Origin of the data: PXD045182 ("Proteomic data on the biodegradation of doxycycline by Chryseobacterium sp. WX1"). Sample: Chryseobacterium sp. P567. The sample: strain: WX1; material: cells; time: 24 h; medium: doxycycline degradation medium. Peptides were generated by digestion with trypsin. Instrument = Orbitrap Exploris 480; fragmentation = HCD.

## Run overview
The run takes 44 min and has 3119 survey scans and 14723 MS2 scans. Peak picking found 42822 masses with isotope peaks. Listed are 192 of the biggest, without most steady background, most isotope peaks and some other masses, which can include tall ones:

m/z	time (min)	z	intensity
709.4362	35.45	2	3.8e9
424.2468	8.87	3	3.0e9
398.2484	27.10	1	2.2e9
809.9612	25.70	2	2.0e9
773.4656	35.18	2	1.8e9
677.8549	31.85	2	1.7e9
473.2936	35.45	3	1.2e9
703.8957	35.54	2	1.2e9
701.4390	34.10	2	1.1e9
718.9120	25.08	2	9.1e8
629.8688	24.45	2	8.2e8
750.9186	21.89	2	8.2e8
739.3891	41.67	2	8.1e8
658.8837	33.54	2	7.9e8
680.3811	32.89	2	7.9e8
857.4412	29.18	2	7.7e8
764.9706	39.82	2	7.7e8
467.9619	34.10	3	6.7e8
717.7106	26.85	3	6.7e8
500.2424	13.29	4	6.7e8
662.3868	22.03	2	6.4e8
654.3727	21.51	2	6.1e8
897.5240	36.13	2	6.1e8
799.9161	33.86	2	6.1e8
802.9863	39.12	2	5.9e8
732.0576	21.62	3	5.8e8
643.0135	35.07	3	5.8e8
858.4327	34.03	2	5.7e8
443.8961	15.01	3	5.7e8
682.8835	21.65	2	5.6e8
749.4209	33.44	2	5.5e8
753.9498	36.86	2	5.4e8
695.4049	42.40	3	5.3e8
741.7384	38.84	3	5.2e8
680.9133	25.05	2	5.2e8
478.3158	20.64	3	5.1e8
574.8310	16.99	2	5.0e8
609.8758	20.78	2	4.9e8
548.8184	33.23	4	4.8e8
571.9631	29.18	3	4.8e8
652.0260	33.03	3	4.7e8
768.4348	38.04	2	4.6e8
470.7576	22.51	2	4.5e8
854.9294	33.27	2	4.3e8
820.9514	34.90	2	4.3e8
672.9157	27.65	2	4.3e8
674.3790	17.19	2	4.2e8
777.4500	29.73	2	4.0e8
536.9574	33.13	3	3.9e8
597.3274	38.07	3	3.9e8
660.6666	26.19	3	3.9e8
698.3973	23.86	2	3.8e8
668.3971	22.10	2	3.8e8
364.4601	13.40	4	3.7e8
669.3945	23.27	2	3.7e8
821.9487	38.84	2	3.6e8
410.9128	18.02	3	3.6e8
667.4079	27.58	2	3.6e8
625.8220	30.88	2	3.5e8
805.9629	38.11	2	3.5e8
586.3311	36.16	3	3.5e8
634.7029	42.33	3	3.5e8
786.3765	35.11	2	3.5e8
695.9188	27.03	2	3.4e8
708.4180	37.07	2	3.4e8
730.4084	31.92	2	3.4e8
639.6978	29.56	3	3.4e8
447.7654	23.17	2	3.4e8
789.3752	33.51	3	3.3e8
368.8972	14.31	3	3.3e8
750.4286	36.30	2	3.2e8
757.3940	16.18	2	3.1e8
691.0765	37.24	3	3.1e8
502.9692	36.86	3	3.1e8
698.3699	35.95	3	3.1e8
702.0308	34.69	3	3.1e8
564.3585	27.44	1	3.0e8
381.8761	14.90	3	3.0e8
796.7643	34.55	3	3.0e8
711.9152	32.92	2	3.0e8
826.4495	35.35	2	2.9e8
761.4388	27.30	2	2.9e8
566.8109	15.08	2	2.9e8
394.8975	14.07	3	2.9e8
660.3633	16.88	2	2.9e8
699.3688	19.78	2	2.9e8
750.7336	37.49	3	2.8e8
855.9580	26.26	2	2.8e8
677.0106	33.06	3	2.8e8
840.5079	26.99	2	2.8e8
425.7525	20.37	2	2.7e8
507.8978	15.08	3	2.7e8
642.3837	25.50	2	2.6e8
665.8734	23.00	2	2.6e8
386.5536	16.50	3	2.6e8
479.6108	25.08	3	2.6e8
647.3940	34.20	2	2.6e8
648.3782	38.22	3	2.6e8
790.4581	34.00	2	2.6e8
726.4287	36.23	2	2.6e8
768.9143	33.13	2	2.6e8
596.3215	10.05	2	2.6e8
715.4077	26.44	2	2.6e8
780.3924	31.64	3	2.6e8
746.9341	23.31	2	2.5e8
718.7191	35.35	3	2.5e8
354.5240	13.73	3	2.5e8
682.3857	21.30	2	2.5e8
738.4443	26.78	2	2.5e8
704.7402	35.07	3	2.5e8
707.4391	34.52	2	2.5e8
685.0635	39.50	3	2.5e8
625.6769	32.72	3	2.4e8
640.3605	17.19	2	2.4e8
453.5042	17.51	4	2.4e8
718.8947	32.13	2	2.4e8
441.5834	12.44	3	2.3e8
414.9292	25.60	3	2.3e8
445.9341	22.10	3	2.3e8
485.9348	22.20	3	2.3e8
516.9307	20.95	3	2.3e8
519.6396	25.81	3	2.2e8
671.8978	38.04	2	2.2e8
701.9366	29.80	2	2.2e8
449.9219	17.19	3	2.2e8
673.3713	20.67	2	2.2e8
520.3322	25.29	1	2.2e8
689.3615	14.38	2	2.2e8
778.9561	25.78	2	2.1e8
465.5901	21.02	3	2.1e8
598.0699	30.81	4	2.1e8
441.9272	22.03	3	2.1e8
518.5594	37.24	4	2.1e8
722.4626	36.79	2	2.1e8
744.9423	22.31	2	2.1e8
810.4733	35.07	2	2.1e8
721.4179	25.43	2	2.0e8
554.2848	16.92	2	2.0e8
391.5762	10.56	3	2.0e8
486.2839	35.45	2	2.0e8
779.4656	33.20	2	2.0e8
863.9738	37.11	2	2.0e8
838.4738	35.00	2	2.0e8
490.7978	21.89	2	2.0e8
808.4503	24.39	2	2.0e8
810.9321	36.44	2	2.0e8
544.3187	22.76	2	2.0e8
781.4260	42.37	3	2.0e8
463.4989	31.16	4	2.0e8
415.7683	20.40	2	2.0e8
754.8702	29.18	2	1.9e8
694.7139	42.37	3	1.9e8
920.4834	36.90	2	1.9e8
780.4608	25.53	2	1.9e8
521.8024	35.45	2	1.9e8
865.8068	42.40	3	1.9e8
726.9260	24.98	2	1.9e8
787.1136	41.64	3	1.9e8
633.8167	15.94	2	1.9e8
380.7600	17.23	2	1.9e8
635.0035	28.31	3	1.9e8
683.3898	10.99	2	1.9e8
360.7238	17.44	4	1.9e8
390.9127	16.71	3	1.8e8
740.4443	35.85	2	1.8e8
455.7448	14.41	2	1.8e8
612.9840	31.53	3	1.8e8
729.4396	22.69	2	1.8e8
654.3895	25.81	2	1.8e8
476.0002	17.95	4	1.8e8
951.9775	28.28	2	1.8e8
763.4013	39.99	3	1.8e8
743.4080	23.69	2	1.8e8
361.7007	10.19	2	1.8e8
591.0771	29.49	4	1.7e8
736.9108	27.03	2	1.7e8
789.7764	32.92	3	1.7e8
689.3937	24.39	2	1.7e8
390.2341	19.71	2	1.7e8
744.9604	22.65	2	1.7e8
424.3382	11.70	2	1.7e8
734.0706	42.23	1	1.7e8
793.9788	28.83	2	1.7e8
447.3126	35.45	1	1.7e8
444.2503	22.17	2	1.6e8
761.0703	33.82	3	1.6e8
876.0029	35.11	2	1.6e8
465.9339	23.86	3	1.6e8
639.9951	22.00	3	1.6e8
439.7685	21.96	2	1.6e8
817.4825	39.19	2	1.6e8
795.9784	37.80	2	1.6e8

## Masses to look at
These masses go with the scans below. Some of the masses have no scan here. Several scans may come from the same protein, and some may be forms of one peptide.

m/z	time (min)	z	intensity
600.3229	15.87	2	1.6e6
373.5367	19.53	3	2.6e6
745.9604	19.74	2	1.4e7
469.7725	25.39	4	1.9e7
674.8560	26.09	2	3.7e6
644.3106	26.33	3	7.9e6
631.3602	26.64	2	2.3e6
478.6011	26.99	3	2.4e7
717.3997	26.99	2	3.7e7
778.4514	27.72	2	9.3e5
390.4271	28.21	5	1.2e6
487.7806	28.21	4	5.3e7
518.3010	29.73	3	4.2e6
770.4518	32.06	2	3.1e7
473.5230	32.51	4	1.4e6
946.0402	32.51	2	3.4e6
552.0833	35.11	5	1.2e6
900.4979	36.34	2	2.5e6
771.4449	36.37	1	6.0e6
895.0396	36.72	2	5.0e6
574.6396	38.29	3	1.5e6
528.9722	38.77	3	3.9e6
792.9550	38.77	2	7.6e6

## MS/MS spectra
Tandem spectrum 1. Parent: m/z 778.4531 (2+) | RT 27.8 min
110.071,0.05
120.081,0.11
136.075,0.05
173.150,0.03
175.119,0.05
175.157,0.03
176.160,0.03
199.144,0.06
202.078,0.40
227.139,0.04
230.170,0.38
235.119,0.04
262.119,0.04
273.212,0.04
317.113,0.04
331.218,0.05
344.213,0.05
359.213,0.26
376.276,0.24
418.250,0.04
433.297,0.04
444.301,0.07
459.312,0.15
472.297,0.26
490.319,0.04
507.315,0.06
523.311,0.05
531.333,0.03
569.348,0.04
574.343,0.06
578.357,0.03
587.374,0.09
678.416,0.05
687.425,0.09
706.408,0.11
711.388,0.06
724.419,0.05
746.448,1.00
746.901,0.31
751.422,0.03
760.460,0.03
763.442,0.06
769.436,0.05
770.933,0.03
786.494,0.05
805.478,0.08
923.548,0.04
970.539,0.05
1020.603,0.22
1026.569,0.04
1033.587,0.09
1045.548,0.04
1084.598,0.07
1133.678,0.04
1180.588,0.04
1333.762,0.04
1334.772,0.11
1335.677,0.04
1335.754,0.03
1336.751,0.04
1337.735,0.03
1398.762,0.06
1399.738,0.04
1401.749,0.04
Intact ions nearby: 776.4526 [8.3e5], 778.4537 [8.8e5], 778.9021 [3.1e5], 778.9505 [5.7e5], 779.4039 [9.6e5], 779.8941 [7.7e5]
Peak annotations: 110.071: H immonium, 230.170: whole tag, 331.218: a1+, 359.213: b1+, 376.276: y1+, 444.301: a2+, 459.312: y2-CH4SO+, 472.297: b2+, 523.311: y2+, 569.348: b3+, 574.343: y3-CH4SO+, 678.416: a4+, 687.425: y4-CH4SO+, 706.408: b4+, 746.448: prec-CH4SO++, 751.422: y4+, 769.436: prec-H2O++, 786.494: y5-CH4SO+, 805.478: b5+, 923.548: y6-CH4SO+, 1020.603: y7-CH4SO+, 1033.587: b7+, 1084.598: y7+
Sequences that fit: {"(tmt)-ELPHVIDM(ox)K(tmt)": 0.99}

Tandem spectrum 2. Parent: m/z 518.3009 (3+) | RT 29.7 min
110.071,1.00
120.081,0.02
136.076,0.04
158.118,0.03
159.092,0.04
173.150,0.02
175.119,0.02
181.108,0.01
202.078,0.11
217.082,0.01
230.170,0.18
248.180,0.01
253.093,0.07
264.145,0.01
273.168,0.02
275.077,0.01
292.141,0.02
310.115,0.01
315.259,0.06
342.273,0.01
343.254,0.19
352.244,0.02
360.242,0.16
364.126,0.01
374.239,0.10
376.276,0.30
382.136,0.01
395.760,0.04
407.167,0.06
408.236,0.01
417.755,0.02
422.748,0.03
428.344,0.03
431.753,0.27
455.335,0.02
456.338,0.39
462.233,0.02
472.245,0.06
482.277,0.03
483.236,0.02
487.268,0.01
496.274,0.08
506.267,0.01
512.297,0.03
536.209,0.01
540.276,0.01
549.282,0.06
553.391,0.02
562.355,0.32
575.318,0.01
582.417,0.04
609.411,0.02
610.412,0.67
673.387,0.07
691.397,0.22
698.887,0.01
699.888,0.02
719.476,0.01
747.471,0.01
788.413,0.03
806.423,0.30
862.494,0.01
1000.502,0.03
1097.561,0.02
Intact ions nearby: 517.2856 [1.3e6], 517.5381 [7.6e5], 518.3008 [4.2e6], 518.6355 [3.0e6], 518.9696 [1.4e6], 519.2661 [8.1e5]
Peak annotations: 110.071: H immonium, 159.092: W immonium, 230.170: whole tag, 253.093: internal HD, 273.168: y2-NH3++, 292.141: internal PGH, 310.115: internal GHD, 315.259: a1+, 343.254: b1+, 364.126: internal HDE-H2O, 374.239: b5++, 376.276: y1+, 382.136: internal HDE, 407.167: internal PGHD, 422.748: b6-H2O++, 428.344: a2+, 431.753: b6++, 456.338: b2+, 472.245: y5++, 487.268: b7-H2O++, 496.274: b7++, 512.297: prec-H2O+++, 536.209: internal PGHDE, 540.276: y7-H2O++, 549.282: y7++, 553.391: b3+, 562.355: y2+, 582.417: a4+, 610.412: b4+, 673.387: y3-H2O+, 691.397: y3+, 719.476: a5+, 747.471: b5+, 788.413: y4-H2O+, 806.423: y4+, 862.494: b6+, 1000.502: y6+, 1097.561: y7+
Sequences that fit: {"(tmt)-IIPGHDEWK(tmt)": 0.99}

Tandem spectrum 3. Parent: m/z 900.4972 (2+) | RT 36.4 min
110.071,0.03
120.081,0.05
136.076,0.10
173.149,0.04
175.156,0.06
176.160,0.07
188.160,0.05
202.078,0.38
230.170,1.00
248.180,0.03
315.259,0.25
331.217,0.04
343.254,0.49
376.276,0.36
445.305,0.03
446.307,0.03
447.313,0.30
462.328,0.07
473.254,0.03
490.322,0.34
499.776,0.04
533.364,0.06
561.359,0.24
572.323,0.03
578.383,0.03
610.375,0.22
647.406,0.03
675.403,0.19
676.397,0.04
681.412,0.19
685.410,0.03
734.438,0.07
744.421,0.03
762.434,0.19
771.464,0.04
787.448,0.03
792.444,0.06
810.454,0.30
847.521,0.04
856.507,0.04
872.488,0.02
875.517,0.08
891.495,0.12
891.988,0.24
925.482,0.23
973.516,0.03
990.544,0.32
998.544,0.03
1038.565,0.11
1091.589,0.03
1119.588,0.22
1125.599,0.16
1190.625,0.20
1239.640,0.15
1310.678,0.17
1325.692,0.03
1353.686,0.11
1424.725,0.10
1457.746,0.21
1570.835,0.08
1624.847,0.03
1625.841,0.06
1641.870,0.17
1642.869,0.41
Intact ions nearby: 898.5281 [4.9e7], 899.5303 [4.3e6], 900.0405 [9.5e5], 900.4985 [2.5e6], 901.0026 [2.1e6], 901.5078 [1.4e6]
Peak annotations: 120.081: F immonium, 136.076: Y immonium, 230.170: whole tag, 315.259: a1+, 343.254: b1+, 376.276: y1+, 447.313: y2+, 462.328: a2+, 490.322: b2+, 533.364: a3+, 561.359: b3+, 610.375: y3+, 647.406: a4+, 675.403: b4+, 681.412: y4+, 734.438: a5+, 744.421: b5-H2O+, 762.434: b5+, 792.444: y5-H2O+, 810.454: y5+, 847.521: a6+, 875.517: b6+, 891.495: prec-H2O++, 891.988: prec-NH3++, 925.482: y6+, 973.516: b7-NH3+, 990.544: b7+, 1038.565: y7+, 1091.589: a8+, 1119.588: b8+, 1125.599: y8+, 1190.625: b9+, 1239.640: y9+, 1310.678: y10+, 1325.692: a10+, 1353.686: b10+, 1424.725: b11+, 1457.746: y11+
Sequences that fit: {"(tmt)-LFANSIDEAYAK(tmt)": 0.99}

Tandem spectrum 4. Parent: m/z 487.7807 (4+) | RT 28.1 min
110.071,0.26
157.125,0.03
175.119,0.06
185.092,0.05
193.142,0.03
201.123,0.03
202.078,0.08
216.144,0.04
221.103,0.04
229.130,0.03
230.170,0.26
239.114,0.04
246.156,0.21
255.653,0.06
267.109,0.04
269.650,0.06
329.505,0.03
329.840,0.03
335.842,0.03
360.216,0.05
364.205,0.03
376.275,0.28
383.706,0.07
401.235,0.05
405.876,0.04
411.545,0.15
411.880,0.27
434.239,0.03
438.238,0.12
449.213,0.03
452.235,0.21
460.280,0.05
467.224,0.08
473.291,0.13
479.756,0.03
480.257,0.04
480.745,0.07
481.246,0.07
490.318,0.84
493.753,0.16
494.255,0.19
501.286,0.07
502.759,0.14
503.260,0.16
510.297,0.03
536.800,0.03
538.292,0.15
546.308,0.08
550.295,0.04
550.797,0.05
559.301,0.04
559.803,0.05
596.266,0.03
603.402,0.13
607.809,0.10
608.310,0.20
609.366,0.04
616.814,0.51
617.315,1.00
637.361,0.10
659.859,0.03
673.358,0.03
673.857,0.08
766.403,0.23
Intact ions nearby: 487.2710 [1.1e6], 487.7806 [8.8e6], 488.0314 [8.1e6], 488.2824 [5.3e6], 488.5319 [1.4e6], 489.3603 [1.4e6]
Peak annotations: 110.071: H immonium, 221.103: internal HT-H2O, 230.170: whole tag, 239.114: internal HT, 267.109: internal EH, 269.650: b4++, 376.275: y1+, 383.706: b6++, 401.235: b3+, 411.545: b10+++, 452.235: b7++, 467.224: internal VEHT, 473.291: y2-NH3+, 490.318: y2+, 493.753: b8-H2O++, 494.255: b8-H2O++ iso1, 502.759: b8++, 503.260: b8++ iso1, 510.297: a4+, 538.292: b4+, 550.295: b9-H2O++, 550.797: b9-H2O++ iso1, 559.301: b9++, 559.803: b9++ iso1, 603.402: y3+, 607.809: b10-H2O++, 609.366: a5+, 616.814: b10++, 637.361: b5+, 673.358: b11++, 766.403: b6+
Sequences that fit: {"(tmt)-GGGHVEHTLDLLNK(tmt)": 0.99}

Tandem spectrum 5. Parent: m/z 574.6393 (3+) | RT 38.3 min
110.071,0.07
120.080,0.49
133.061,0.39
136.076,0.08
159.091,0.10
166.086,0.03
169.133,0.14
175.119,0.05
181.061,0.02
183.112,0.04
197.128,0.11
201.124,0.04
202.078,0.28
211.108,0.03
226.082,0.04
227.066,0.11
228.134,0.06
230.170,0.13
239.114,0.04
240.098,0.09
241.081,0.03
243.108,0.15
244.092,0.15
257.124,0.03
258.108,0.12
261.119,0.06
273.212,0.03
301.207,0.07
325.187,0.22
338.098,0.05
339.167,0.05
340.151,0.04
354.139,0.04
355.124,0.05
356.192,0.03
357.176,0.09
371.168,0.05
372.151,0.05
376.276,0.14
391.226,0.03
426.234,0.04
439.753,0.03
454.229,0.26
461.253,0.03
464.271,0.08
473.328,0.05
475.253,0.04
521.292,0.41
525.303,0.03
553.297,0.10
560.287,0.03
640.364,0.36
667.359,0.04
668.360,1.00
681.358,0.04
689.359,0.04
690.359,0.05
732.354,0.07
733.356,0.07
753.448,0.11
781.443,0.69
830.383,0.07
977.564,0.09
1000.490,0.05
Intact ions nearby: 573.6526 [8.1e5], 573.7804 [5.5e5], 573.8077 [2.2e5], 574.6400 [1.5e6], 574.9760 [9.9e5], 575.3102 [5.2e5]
Peak annotations: 120.080: F immonium, 133.061: y1+, 136.076: Y immonium, 169.133: internal PV-CO, 197.128: internal PV, 228.134: internal VQ, 230.170: whole tag, 240.098: internal QE-H2O, 243.108: y2-H2O+, 244.092: y2-NH3+, 257.124: internal QQ, 258.108: internal QE, 261.119: y2+, 273.212: a1+, 301.207: b1+, 325.187: internal PVQ, 339.167: internal VQE-H2O, 356.192: internal VQQ, 357.176: internal VQE, 371.168: y3-H2O+, 372.151: y3-NH3+, 454.229: internal PVQE, 464.271: b2+, 521.292: b3+, 553.297: internal PVQEV, 640.364: a4+, 668.360: b4+, 681.358: internal PVQEVQ, 753.448: a5+, 781.443: b5+, 977.564: b7+
Sequences that fit: {"(tmt)-AYGFLPVQEVQQN": 0.99}

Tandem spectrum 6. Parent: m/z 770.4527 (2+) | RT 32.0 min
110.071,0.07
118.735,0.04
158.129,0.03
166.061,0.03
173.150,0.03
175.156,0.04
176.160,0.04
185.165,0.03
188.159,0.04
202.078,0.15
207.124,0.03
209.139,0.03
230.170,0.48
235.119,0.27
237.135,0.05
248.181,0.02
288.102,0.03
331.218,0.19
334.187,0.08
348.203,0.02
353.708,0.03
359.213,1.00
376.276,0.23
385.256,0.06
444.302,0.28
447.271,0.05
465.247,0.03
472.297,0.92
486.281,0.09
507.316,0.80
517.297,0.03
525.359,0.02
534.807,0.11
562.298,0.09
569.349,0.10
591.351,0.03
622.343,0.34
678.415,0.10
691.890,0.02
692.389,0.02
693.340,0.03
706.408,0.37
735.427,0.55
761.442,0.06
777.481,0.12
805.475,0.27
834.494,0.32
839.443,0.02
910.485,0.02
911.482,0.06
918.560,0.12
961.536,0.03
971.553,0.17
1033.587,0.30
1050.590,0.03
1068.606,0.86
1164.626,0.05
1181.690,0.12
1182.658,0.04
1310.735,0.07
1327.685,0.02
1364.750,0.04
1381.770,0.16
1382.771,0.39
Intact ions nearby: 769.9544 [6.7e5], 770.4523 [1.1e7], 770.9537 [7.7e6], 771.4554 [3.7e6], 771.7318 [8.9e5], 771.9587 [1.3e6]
Against scan 1, this peptide measures about 16.00 Da lighter. Recurring here: that scan's b1+, b2+, b3+, b4+, b5+, b7+ and y1+. Shifted by that mass: that scan's y2+ to 507.316, y4+ to 735.427, y7+ to 1068.606.
Peak annotations: 110.071: H immonium, 207.124: internal PH-CO, 209.139: internal HV-CO, 230.170: whole tag, 235.119: internal PH, 237.135: internal HV, 331.218: a1+, 334.187: internal PHV, 348.203: internal LPH, 353.708: b4++, 359.213: b1+, 376.276: y1+, 444.302: a2+, 447.271: internal LPHV, 465.247: internal HVID, 472.297: b2+, 486.281: y6++, 507.316: y2+, 517.297: b7++, 534.807: y7++, 562.298: internal PHVID, 569.349: b3+, 591.351: y8++, 622.343: y3+, 678.415: a4+, 693.340: internal PHVIDM, 706.408: b4+, 735.427: y4+, 761.442: prec-H2O++, 777.481: a5+, 805.475: b5+, 834.494: y5+, 918.560: b6+, 971.553: y6+, 1033.587: b7+, 1050.590: y7-H2O+, 1068.606: y7+, 1164.626: b8+, 1181.690: y8+
Sequences that fit: {"(tmt)-ELPHVIDMK(tmt)": 0.99}

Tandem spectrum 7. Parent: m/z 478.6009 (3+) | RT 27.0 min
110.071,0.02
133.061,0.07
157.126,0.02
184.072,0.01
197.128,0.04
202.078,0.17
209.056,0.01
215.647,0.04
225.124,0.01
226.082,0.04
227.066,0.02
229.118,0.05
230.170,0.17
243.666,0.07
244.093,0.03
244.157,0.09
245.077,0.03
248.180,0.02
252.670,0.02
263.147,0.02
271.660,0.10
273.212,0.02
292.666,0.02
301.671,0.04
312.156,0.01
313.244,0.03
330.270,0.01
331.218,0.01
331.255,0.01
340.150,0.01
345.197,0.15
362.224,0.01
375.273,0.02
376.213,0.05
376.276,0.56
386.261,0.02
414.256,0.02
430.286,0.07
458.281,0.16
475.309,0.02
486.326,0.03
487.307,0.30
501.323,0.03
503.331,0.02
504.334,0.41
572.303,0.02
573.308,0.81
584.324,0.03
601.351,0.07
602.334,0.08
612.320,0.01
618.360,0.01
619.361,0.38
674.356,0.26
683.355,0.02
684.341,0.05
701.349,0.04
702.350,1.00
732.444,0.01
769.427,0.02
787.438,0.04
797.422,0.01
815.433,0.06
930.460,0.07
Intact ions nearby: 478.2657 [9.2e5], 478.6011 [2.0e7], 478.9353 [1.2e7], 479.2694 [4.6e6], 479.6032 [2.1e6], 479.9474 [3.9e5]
Peak annotations: 227.066: internal DE-H2O, 229.118: internal ID, 230.170: whole tag, 244.093: internal DQ, 244.157: y2-NH3++, 245.077: internal DE, 252.670: y2++, 301.671: y3-NH3++, 345.197: b1+, 376.276: y1+, 430.286: a2+, 458.281: b2+, 486.326: y2-H2O+, 487.307: y2-NH3+, 504.334: y2+, 573.308: b3+, 601.351: y3-H2O+, 602.334: y3-NH3+, 619.361: y3+, 674.356: a4+, 684.341: b4-H2O+, 702.350: b4+, 732.444: y4+, 787.438: a5+, 797.422: b5-H2O+, 815.433: b5+, 930.460: b6+
Sequences that fit: {"(tmt)-DIDELDQK(tmt)": 0.99}

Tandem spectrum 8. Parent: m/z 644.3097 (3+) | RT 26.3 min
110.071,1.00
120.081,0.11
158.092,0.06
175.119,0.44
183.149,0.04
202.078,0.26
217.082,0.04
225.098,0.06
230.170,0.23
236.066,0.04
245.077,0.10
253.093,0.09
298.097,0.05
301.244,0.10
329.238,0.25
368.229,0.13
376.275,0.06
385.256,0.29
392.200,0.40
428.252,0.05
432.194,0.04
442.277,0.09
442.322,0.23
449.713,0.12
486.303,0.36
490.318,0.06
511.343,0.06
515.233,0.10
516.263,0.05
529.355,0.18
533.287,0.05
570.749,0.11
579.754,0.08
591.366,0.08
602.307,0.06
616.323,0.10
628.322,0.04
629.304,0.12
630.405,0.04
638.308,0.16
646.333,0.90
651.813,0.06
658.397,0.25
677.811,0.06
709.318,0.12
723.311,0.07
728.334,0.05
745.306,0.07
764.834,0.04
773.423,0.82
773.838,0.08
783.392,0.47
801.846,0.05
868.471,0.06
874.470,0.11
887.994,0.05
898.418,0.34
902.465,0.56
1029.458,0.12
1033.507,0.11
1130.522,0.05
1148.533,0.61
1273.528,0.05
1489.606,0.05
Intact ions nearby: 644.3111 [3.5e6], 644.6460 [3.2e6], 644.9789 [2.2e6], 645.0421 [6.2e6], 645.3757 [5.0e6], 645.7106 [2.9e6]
Peak annotations: 110.071: H immonium, 158.092: y1-NH3+, 175.119: y1+, 217.082: internal SE, 225.098: internal DH-CO, 230.170: whole tag, 245.077: internal ED, 253.093: internal DH, 298.097: internal HC(cam), 301.244: a1+, 329.238: b1+, 368.229: y3-NH3+, 385.256: y3+, 392.200: y6++, 442.322: b2+, 449.713: y7++, 486.303: y4+, 511.343: b3-H2O+, 515.233: y8++, 529.355: b3+, 570.749: y9-H2O++, 579.754: y9++, 628.322: y5-H2O+, 629.304: y5-NH3+, 630.405: a4+, 638.308: prec-H2O+++, 646.333: y5+, 658.397: b4+, 723.311: b10++, 745.306: y12++, 764.834: b11-H2O++, 773.423: b5+, 773.838: b11++, 783.392: y6+, 801.846: y13++, 874.470: a6+, 898.418: y7+, 902.465: b6+, 1029.458: y8+, 1033.507: b7+, 1130.522: b8-H2O+, 1148.533: b8+, 1273.528: y10+, 1489.606: y12+
Sequences that fit: {"(tmt)-VLSEDEMDHC(cam)TPLR": 0.99}

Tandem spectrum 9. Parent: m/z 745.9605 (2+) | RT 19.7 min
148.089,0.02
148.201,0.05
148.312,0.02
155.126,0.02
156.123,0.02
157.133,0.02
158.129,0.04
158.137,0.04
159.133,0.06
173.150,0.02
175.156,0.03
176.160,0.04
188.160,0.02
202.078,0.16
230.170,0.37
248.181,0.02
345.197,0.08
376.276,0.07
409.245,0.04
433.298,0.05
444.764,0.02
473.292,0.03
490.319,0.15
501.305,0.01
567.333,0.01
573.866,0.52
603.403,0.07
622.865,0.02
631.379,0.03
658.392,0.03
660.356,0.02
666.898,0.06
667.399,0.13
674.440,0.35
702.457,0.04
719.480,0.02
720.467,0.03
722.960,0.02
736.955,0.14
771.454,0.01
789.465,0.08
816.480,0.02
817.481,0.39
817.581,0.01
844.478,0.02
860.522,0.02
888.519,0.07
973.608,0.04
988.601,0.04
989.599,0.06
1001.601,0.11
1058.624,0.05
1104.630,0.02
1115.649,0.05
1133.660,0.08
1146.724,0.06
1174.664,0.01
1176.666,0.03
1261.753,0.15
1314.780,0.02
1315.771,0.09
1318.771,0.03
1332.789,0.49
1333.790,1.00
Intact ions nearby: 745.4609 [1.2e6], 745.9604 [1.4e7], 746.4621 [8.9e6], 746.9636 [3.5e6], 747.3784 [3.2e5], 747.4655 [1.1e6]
Peak annotations: 230.170: whole tag, 345.197: b1+, 376.276: y1+, 433.298: y2+, 444.764: b4++, 473.292: y3-NH3+, 490.319: y3+, 501.305: b5++, 573.866: y7++, 603.403: y4+, 674.440: y5+, 702.457: b2+, 736.955: prec-H2O++, 771.454: y6-H2O+, 789.465: y6+, 817.481: b3+, 860.522: a4+, 888.519: b4+, 973.608: a5+, 1001.601: b5+, 1058.624: b6+, 1115.649: b7+, 1146.724: y7+
Sequences that fit: {"(tmt)-DK(tmt)DALGGK(tmt)": 0.99}

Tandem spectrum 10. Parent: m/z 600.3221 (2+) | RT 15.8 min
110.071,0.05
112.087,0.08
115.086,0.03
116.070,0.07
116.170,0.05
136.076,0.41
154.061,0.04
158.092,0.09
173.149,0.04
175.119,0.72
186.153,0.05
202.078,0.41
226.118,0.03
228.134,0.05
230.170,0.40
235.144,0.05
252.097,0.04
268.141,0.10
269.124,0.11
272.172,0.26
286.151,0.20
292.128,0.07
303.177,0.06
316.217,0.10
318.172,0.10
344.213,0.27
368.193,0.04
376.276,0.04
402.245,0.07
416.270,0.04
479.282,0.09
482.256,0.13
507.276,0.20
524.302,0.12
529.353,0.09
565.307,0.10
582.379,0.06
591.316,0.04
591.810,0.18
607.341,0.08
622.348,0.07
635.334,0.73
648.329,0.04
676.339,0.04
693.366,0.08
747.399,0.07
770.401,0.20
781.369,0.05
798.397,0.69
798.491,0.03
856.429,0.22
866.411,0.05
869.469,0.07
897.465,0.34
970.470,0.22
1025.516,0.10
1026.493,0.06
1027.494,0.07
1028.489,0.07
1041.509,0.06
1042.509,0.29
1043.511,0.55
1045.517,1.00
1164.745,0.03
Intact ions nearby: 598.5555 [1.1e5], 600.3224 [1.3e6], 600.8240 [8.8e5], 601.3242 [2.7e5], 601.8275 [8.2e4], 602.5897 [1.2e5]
Peak annotations: 112.087: R-NH3 immonium, 136.076: Y immonium, 158.092: y1-NH3+, 175.119: y1+, 228.134: internal VQ, 230.170: whole tag, 286.151: y2-NH3+, 292.128: internal YQ, 303.177: y2+, 316.217: a1+, 344.213: b1+, 402.245: y3+, 479.282: a2+, 507.276: b2+, 565.307: y4+, 591.316: prec-H2O++, 591.810: prec-NH3++, 607.341: a3+, 635.334: b3+, 676.339: y5-NH3+, 693.366: y5+, 770.401: a4+, 781.369: b4-NH3+, 798.397: b4+, 856.429: y6+, 869.469: a5+, 897.465: b5+, 1025.516: b6+
Sequences that fit: {"(tmt)-NYQYVQR": 0.99}

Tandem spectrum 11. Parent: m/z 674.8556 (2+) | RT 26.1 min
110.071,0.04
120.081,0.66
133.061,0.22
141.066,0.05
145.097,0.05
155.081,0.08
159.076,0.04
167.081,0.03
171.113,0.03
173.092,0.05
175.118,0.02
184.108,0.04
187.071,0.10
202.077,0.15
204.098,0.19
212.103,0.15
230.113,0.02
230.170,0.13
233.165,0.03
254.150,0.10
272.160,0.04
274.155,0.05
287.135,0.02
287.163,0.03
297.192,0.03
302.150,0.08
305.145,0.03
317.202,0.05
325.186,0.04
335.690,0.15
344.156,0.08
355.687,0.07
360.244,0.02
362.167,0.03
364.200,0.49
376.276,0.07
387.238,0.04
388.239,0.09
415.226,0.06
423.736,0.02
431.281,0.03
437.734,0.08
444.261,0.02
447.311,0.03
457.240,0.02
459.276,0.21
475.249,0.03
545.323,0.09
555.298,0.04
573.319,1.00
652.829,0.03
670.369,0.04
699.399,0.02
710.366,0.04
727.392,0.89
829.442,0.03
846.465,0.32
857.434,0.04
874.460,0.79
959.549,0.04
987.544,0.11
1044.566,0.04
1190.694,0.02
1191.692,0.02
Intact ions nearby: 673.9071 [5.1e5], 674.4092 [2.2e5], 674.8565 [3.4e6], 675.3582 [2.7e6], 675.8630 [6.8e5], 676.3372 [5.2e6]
Peak annotations: 120.081: F immonium, 133.061: y1+, 141.066: internal GT-H2O, 145.097: internal TA-CO, 155.081: internal PG, 159.076: internal GT, 171.113: internal IG, 173.092: internal TA, 184.108: internal NP-CO, 187.071: y2-NH3+, 204.098: y2+, 212.103: internal NP, 230.113: internal GTA, 230.170: whole tag, 254.150: internal IGT-H2O, 272.160: internal IGT, 287.135: y3-H2O+, 302.150: internal PGF, 305.145: y3+, 317.202: b1+, 344.156: y4-H2O+, 360.244: a2+, 362.167: y4+, 388.239: b2+, 431.281: a3+, 457.240: y5-H2O+, 459.276: b3+, 475.249: y5+, 545.323: a4+, 573.319: b4+, 670.369: b5+, 699.399: a6+, 710.366: b6-NH3+, 727.392: b6+, 846.465: a7+, 857.434: b7-NH3+, 874.460: b7+, 959.549: a8+, 987.544: b8+, 1044.566: b9+
Sequences that fit: {"(tmt)-SAANPGFIGTAN": 0.99}

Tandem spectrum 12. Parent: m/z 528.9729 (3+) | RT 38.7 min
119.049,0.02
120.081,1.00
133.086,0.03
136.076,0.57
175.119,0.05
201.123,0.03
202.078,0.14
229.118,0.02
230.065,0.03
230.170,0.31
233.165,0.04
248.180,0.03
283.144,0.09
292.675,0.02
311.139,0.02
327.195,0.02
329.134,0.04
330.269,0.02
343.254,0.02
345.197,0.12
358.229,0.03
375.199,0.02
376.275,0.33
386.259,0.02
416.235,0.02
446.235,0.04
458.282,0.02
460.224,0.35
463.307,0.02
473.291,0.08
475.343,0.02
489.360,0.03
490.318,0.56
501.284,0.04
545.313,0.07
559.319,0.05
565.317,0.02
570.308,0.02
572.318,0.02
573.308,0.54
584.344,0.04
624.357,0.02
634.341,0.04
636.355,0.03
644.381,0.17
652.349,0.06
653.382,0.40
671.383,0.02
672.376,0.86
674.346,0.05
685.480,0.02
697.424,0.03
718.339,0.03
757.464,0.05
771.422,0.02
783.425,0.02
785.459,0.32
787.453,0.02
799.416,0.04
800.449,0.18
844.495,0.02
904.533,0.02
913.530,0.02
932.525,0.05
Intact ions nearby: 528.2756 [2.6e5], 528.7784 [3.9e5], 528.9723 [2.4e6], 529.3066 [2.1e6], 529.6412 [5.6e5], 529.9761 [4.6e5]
Peak annotations: 120.081: F immonium, 136.076: Y immonium, 201.123: internal DL-CO, 229.118: internal DL, 230.170: whole tag, 283.144: internal FY-CO, 311.139: internal FY, 327.195: y3++, 345.197: b1+, 376.275: y1+, 460.224: b2+, 473.291: y2-NH3+, 490.318: y2+, 545.313: a3+, 573.308: b3+, 636.355: y3-NH3+, 644.381: a4+, 653.382: y3+, 672.376: b4+, 757.464: a5+, 783.425: y4-NH3+, 785.459: b5+, 800.449: y4+, 904.533: a6+, 913.530: y5+, 932.525: b6+
Sequences that fit: {"(tmt)-N(deam)DLVIFYNK(tmt)": 0.99}

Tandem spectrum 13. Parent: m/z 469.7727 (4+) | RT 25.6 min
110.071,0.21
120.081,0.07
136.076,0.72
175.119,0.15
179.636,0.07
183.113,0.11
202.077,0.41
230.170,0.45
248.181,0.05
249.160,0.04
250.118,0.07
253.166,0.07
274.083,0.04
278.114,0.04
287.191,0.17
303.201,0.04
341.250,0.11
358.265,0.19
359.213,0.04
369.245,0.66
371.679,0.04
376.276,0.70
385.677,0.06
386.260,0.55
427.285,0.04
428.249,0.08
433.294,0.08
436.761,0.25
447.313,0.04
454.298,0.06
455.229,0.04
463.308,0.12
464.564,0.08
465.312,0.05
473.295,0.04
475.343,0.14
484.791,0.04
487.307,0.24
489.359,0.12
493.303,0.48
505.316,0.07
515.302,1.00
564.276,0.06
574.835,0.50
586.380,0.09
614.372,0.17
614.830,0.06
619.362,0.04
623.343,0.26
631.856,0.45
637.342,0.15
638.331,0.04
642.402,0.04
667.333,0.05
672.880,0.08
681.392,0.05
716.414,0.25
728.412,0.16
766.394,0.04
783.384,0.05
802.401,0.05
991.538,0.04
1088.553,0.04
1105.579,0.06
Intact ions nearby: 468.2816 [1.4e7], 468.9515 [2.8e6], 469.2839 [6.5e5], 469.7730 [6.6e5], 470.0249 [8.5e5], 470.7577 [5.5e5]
Peak annotations: 136.076: Y immonium, 230.170: whole tag, 250.118: internal NY-CO, 253.166: y2++, 278.114: internal NY, 287.191: b1+, 358.265: a2+, 376.276: y1+, 386.260: b2+, 428.249: y5-NH3++, 436.761: y5++, 484.791: y6-NH3++, 487.307: a3+, 493.303: y6++, 505.316: y2+, 515.302: b3+, 574.835: y7++, 586.380: a4+, 614.372: b4+, 619.362: y3+, 623.343: y8-NH3++, 631.856: y8++, 672.880: y9-NH3++, 681.392: y9++, 716.414: y4+, 728.412: b5+
Sequences that fit: {"(tmt)-GVEVNYIRPNEK(tmt)": 0.99}

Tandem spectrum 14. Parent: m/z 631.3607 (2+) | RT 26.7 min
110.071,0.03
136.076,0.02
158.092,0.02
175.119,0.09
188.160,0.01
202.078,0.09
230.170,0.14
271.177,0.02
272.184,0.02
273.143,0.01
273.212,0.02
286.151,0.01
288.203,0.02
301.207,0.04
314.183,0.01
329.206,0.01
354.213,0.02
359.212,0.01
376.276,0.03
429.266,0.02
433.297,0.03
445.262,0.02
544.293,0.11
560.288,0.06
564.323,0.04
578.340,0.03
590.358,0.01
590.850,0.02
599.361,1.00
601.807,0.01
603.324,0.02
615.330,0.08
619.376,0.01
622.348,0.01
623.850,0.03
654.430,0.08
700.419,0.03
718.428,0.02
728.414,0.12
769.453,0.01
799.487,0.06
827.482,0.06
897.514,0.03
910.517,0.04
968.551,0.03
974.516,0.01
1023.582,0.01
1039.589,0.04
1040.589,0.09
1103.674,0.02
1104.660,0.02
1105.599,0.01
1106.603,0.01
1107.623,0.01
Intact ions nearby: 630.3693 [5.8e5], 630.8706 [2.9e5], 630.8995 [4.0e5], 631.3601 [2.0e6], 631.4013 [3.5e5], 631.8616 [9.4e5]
Peak annotations: 158.092: y1-NH3+, 175.119: y1+, 230.170: whole tag, 271.177: y2-NH3+, 273.212: a1+, 288.203: y2+, 301.207: b1+, 429.266: b2+, 544.293: b3+, 599.361: prec-CH4SO++, 615.330: b4+, 654.430: y6-CH4SO+, 700.419: a5+, 718.428: y6+, 728.414: b5+, 769.453: y7-CH4SO+, 799.487: a6+, 827.482: b6+, 897.514: y8-CH4SO+, 910.517: b7-CH4SO+, 974.516: b7+
Sequences that fit: {"(tmt)-AQDAIVM(ox)LR": 0.99}

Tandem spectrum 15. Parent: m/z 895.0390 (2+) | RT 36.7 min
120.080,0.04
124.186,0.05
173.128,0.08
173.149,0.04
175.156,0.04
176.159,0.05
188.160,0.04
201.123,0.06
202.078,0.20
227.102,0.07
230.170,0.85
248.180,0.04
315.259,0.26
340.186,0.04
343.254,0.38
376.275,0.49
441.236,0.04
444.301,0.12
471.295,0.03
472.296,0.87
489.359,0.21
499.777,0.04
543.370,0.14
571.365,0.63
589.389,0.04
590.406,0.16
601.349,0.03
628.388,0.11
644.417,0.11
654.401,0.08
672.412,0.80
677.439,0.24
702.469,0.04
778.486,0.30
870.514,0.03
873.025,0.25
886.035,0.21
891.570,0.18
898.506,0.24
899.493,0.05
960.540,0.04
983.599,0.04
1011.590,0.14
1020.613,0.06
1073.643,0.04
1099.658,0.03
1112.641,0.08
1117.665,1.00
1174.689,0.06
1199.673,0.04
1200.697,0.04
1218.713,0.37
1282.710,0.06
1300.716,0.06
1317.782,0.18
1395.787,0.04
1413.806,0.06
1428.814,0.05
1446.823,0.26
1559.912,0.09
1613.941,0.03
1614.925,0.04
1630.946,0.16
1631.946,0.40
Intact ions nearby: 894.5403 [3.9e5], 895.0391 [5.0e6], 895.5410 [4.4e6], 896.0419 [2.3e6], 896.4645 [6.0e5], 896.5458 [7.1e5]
Peak annotations: 173.128: internal VT-CO, 201.123: internal VT, 227.102: internal PE, 230.170: whole tag, 315.259: a1+, 340.186: internal PEI, 343.254: b1+, 376.275: y1+, 441.236: internal TPEI, 444.301: a2+, 472.296: b2+, 489.359: y2+, 543.370: a3+, 571.365: b3+, 590.406: y3+, 601.349: y9-NH3++, 644.417: a4+, 654.401: b4-H2O+, 672.412: b4+, 677.439: y4+, 778.486: y5+, 870.514: a6+, 886.035: prec-H2O++, 891.570: y6+, 898.506: b6+, 983.599: a7+, 1011.590: b7+, 1020.613: y7+, 1099.658: y8-H2O+, 1112.641: b8+, 1117.665: y8+, 1199.673: b9+, 1200.697: y9-H2O+, 1218.713: y9+, 1282.710: b10-H2O+, 1300.716: b10+, 1317.782: y10+, 1395.787: b11-H2O+, 1413.806: b11+, 1428.814: y11-H2O+, 1446.823: y11+
Sequences that fit: {"(tmt)-IEVTPEITSTLK(tmt)": 0.99}

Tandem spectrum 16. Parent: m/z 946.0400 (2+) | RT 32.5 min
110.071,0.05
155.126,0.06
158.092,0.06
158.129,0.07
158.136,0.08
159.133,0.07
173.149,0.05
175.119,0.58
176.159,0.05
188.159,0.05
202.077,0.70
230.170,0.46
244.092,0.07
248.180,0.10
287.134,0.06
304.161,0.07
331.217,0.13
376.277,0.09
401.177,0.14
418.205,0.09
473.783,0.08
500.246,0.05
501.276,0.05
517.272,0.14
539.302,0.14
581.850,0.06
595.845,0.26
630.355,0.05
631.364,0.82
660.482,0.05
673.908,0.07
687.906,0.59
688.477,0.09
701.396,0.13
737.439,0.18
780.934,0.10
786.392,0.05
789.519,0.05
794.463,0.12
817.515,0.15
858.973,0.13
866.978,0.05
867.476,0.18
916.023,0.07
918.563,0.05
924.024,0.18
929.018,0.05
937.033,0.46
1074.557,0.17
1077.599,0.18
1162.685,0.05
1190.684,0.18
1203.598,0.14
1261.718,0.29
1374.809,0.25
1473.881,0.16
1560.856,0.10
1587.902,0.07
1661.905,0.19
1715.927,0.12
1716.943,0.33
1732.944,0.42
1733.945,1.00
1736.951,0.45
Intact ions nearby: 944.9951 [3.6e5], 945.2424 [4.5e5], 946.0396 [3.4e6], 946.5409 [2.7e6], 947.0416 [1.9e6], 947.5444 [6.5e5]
Peak annotations: 158.092: y1-NH3+, 175.119: y1+, 230.170: whole tag, 244.092: internal NE, 287.134: y2-NH3+, 304.161: y2+, 331.217: b1+, 401.177: y3-NH3+, 418.205: y3+, 500.246: y4-NH3+, 517.272: y4+, 595.845: b6++, 630.355: y5+, 631.364: b7++, 660.482: a2+, 687.906: b8++, 688.477: b2+, 701.396: y6+, 737.439: b9++, 780.934: y11++, 789.519: a3+, 794.463: b10++, 817.515: b3+, 858.973: b11++, 937.033: prec-H2O++, 1074.557: y9+, 1077.599: b5+, 1162.685: a6+, 1190.684: b6+, 1203.598: y10+, 1261.718: b7+, 1374.809: b8+, 1473.881: b9+, 1560.856: y11+, 1587.902: b10+, 1716.943: b11+
Sequences that fit: {"(tmt)-TK(tmt)EEMIAIVNER": 0.99}

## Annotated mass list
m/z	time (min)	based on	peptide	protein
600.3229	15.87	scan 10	(tmt)-NYQYVQR	DUF4199 domain-containing protein (A0AAD0YY83)
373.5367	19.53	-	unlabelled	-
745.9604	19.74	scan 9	(tmt)-DK(tmt)DALGGK(tmt)	Tetratricopeptide repeat protein (A0A411DRL9)
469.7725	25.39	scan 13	(tmt)-GVEVNYIRPNEK(tmt)	cysteine desulfurase (A0A5R9PNM5)
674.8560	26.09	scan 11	(tmt)-SAANPGFIGTAN	Tetratricopeptide repeat protein (A0A411DRL9)
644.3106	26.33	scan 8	(tmt)-VLSEDEMDHC(cam)TPLR	cysteine desulfurase (A0A5R9PNM5)
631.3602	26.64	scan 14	(tmt)-AQDAIVM(ox)LR	atpG
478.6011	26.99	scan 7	(tmt)-DIDELDQK(tmt)	DUF4199 domain-containing protein (A0AAD0YY83)
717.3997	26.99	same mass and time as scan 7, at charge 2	(tmt)-DIDELDQK(tmt)	DUF4199 domain-containing protein (A0AAD0YY83)
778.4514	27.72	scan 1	(tmt)-ELPHVIDM(ox)K(tmt)	lepB
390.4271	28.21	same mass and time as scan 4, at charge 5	(tmt)-GGGHVEHTLDLLNK(tmt)	blaIND
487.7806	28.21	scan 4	(tmt)-GGGHVEHTLDLLNK(tmt)	blaIND
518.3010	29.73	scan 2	(tmt)-IIPGHDEWK(tmt)	blaIND
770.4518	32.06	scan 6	(tmt)-ELPHVIDMK(tmt)	lepB
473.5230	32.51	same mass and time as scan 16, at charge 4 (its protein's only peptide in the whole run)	(tmt)-TK(tmt)EEMIAIVNER	Uncharacterized protein (A0A411DRZ5) (rests on one peptide)
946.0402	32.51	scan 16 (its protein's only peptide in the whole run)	(tmt)-TK(tmt)EEMIAIVNER	Uncharacterized protein (A0A411DRZ5) (rests on one peptide)
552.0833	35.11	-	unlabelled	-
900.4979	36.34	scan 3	(tmt)-LFANSIDEAYAK(tmt)	F0F1 ATP synthase subunit epsilon (A0A411DN04)
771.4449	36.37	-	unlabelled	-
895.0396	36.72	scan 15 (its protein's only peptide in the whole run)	(tmt)-IEVTPEITSTLK(tmt)	Gliding motility-associated C-terminal domain-containing protein (A0A411DLP8) (rests on one peptide)
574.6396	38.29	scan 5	(tmt)-AYGFLPVQEVQQN	lepB
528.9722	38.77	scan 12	(tmt)-N(deam)DLVIFYNK(tmt)	atpG
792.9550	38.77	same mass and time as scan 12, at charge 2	(tmt)-N(deam)DLVIFYNK(tmt)	atpG

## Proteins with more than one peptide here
- Scans 1, 5 and 6: 2 peptides of Signal peptidase I (lepB, A0A411DQV7, Chryseobacterium indologenes). These scans cover residues 310-322 and 343-351 of its 548 residues.
- Scans 2 and 4: 2 peptides of beta-lactamase (blaIND, A0A411DN16, Chryseobacterium indologenes). These scans cover residues 219-241 of its 242 residues.
- Scans 7 and 10: 2 peptides of DUF4199 domain-containing protein (EG352_04075, A0AAD0YY83, Chryseobacterium indologenes). These scans cover residues 106-112 and 133-140 of its 200 residues.
- Scans 8 and 13: 2 peptides of cysteine desulfurase (EG352_20990, A0A5R9PNM5, Chryseobacterium indologenes). These scans cover residues 113-124 and 342-355 of its 391 residues.
- Scans 9 and 11: 2 peptides of Tetratricopeptide repeat protein (EU348_18265, A0A411DRL9, Chryseobacterium indologenes). These scans cover residues 87-106 of its 235 residues.
- Scans 12 and 14: 2 peptides of ATP synthase gamma chain (atpG, A0A411DIA2, Chryseobacterium indologenes). These scans cover residues 35-43 and 256-264 of its 287 residues.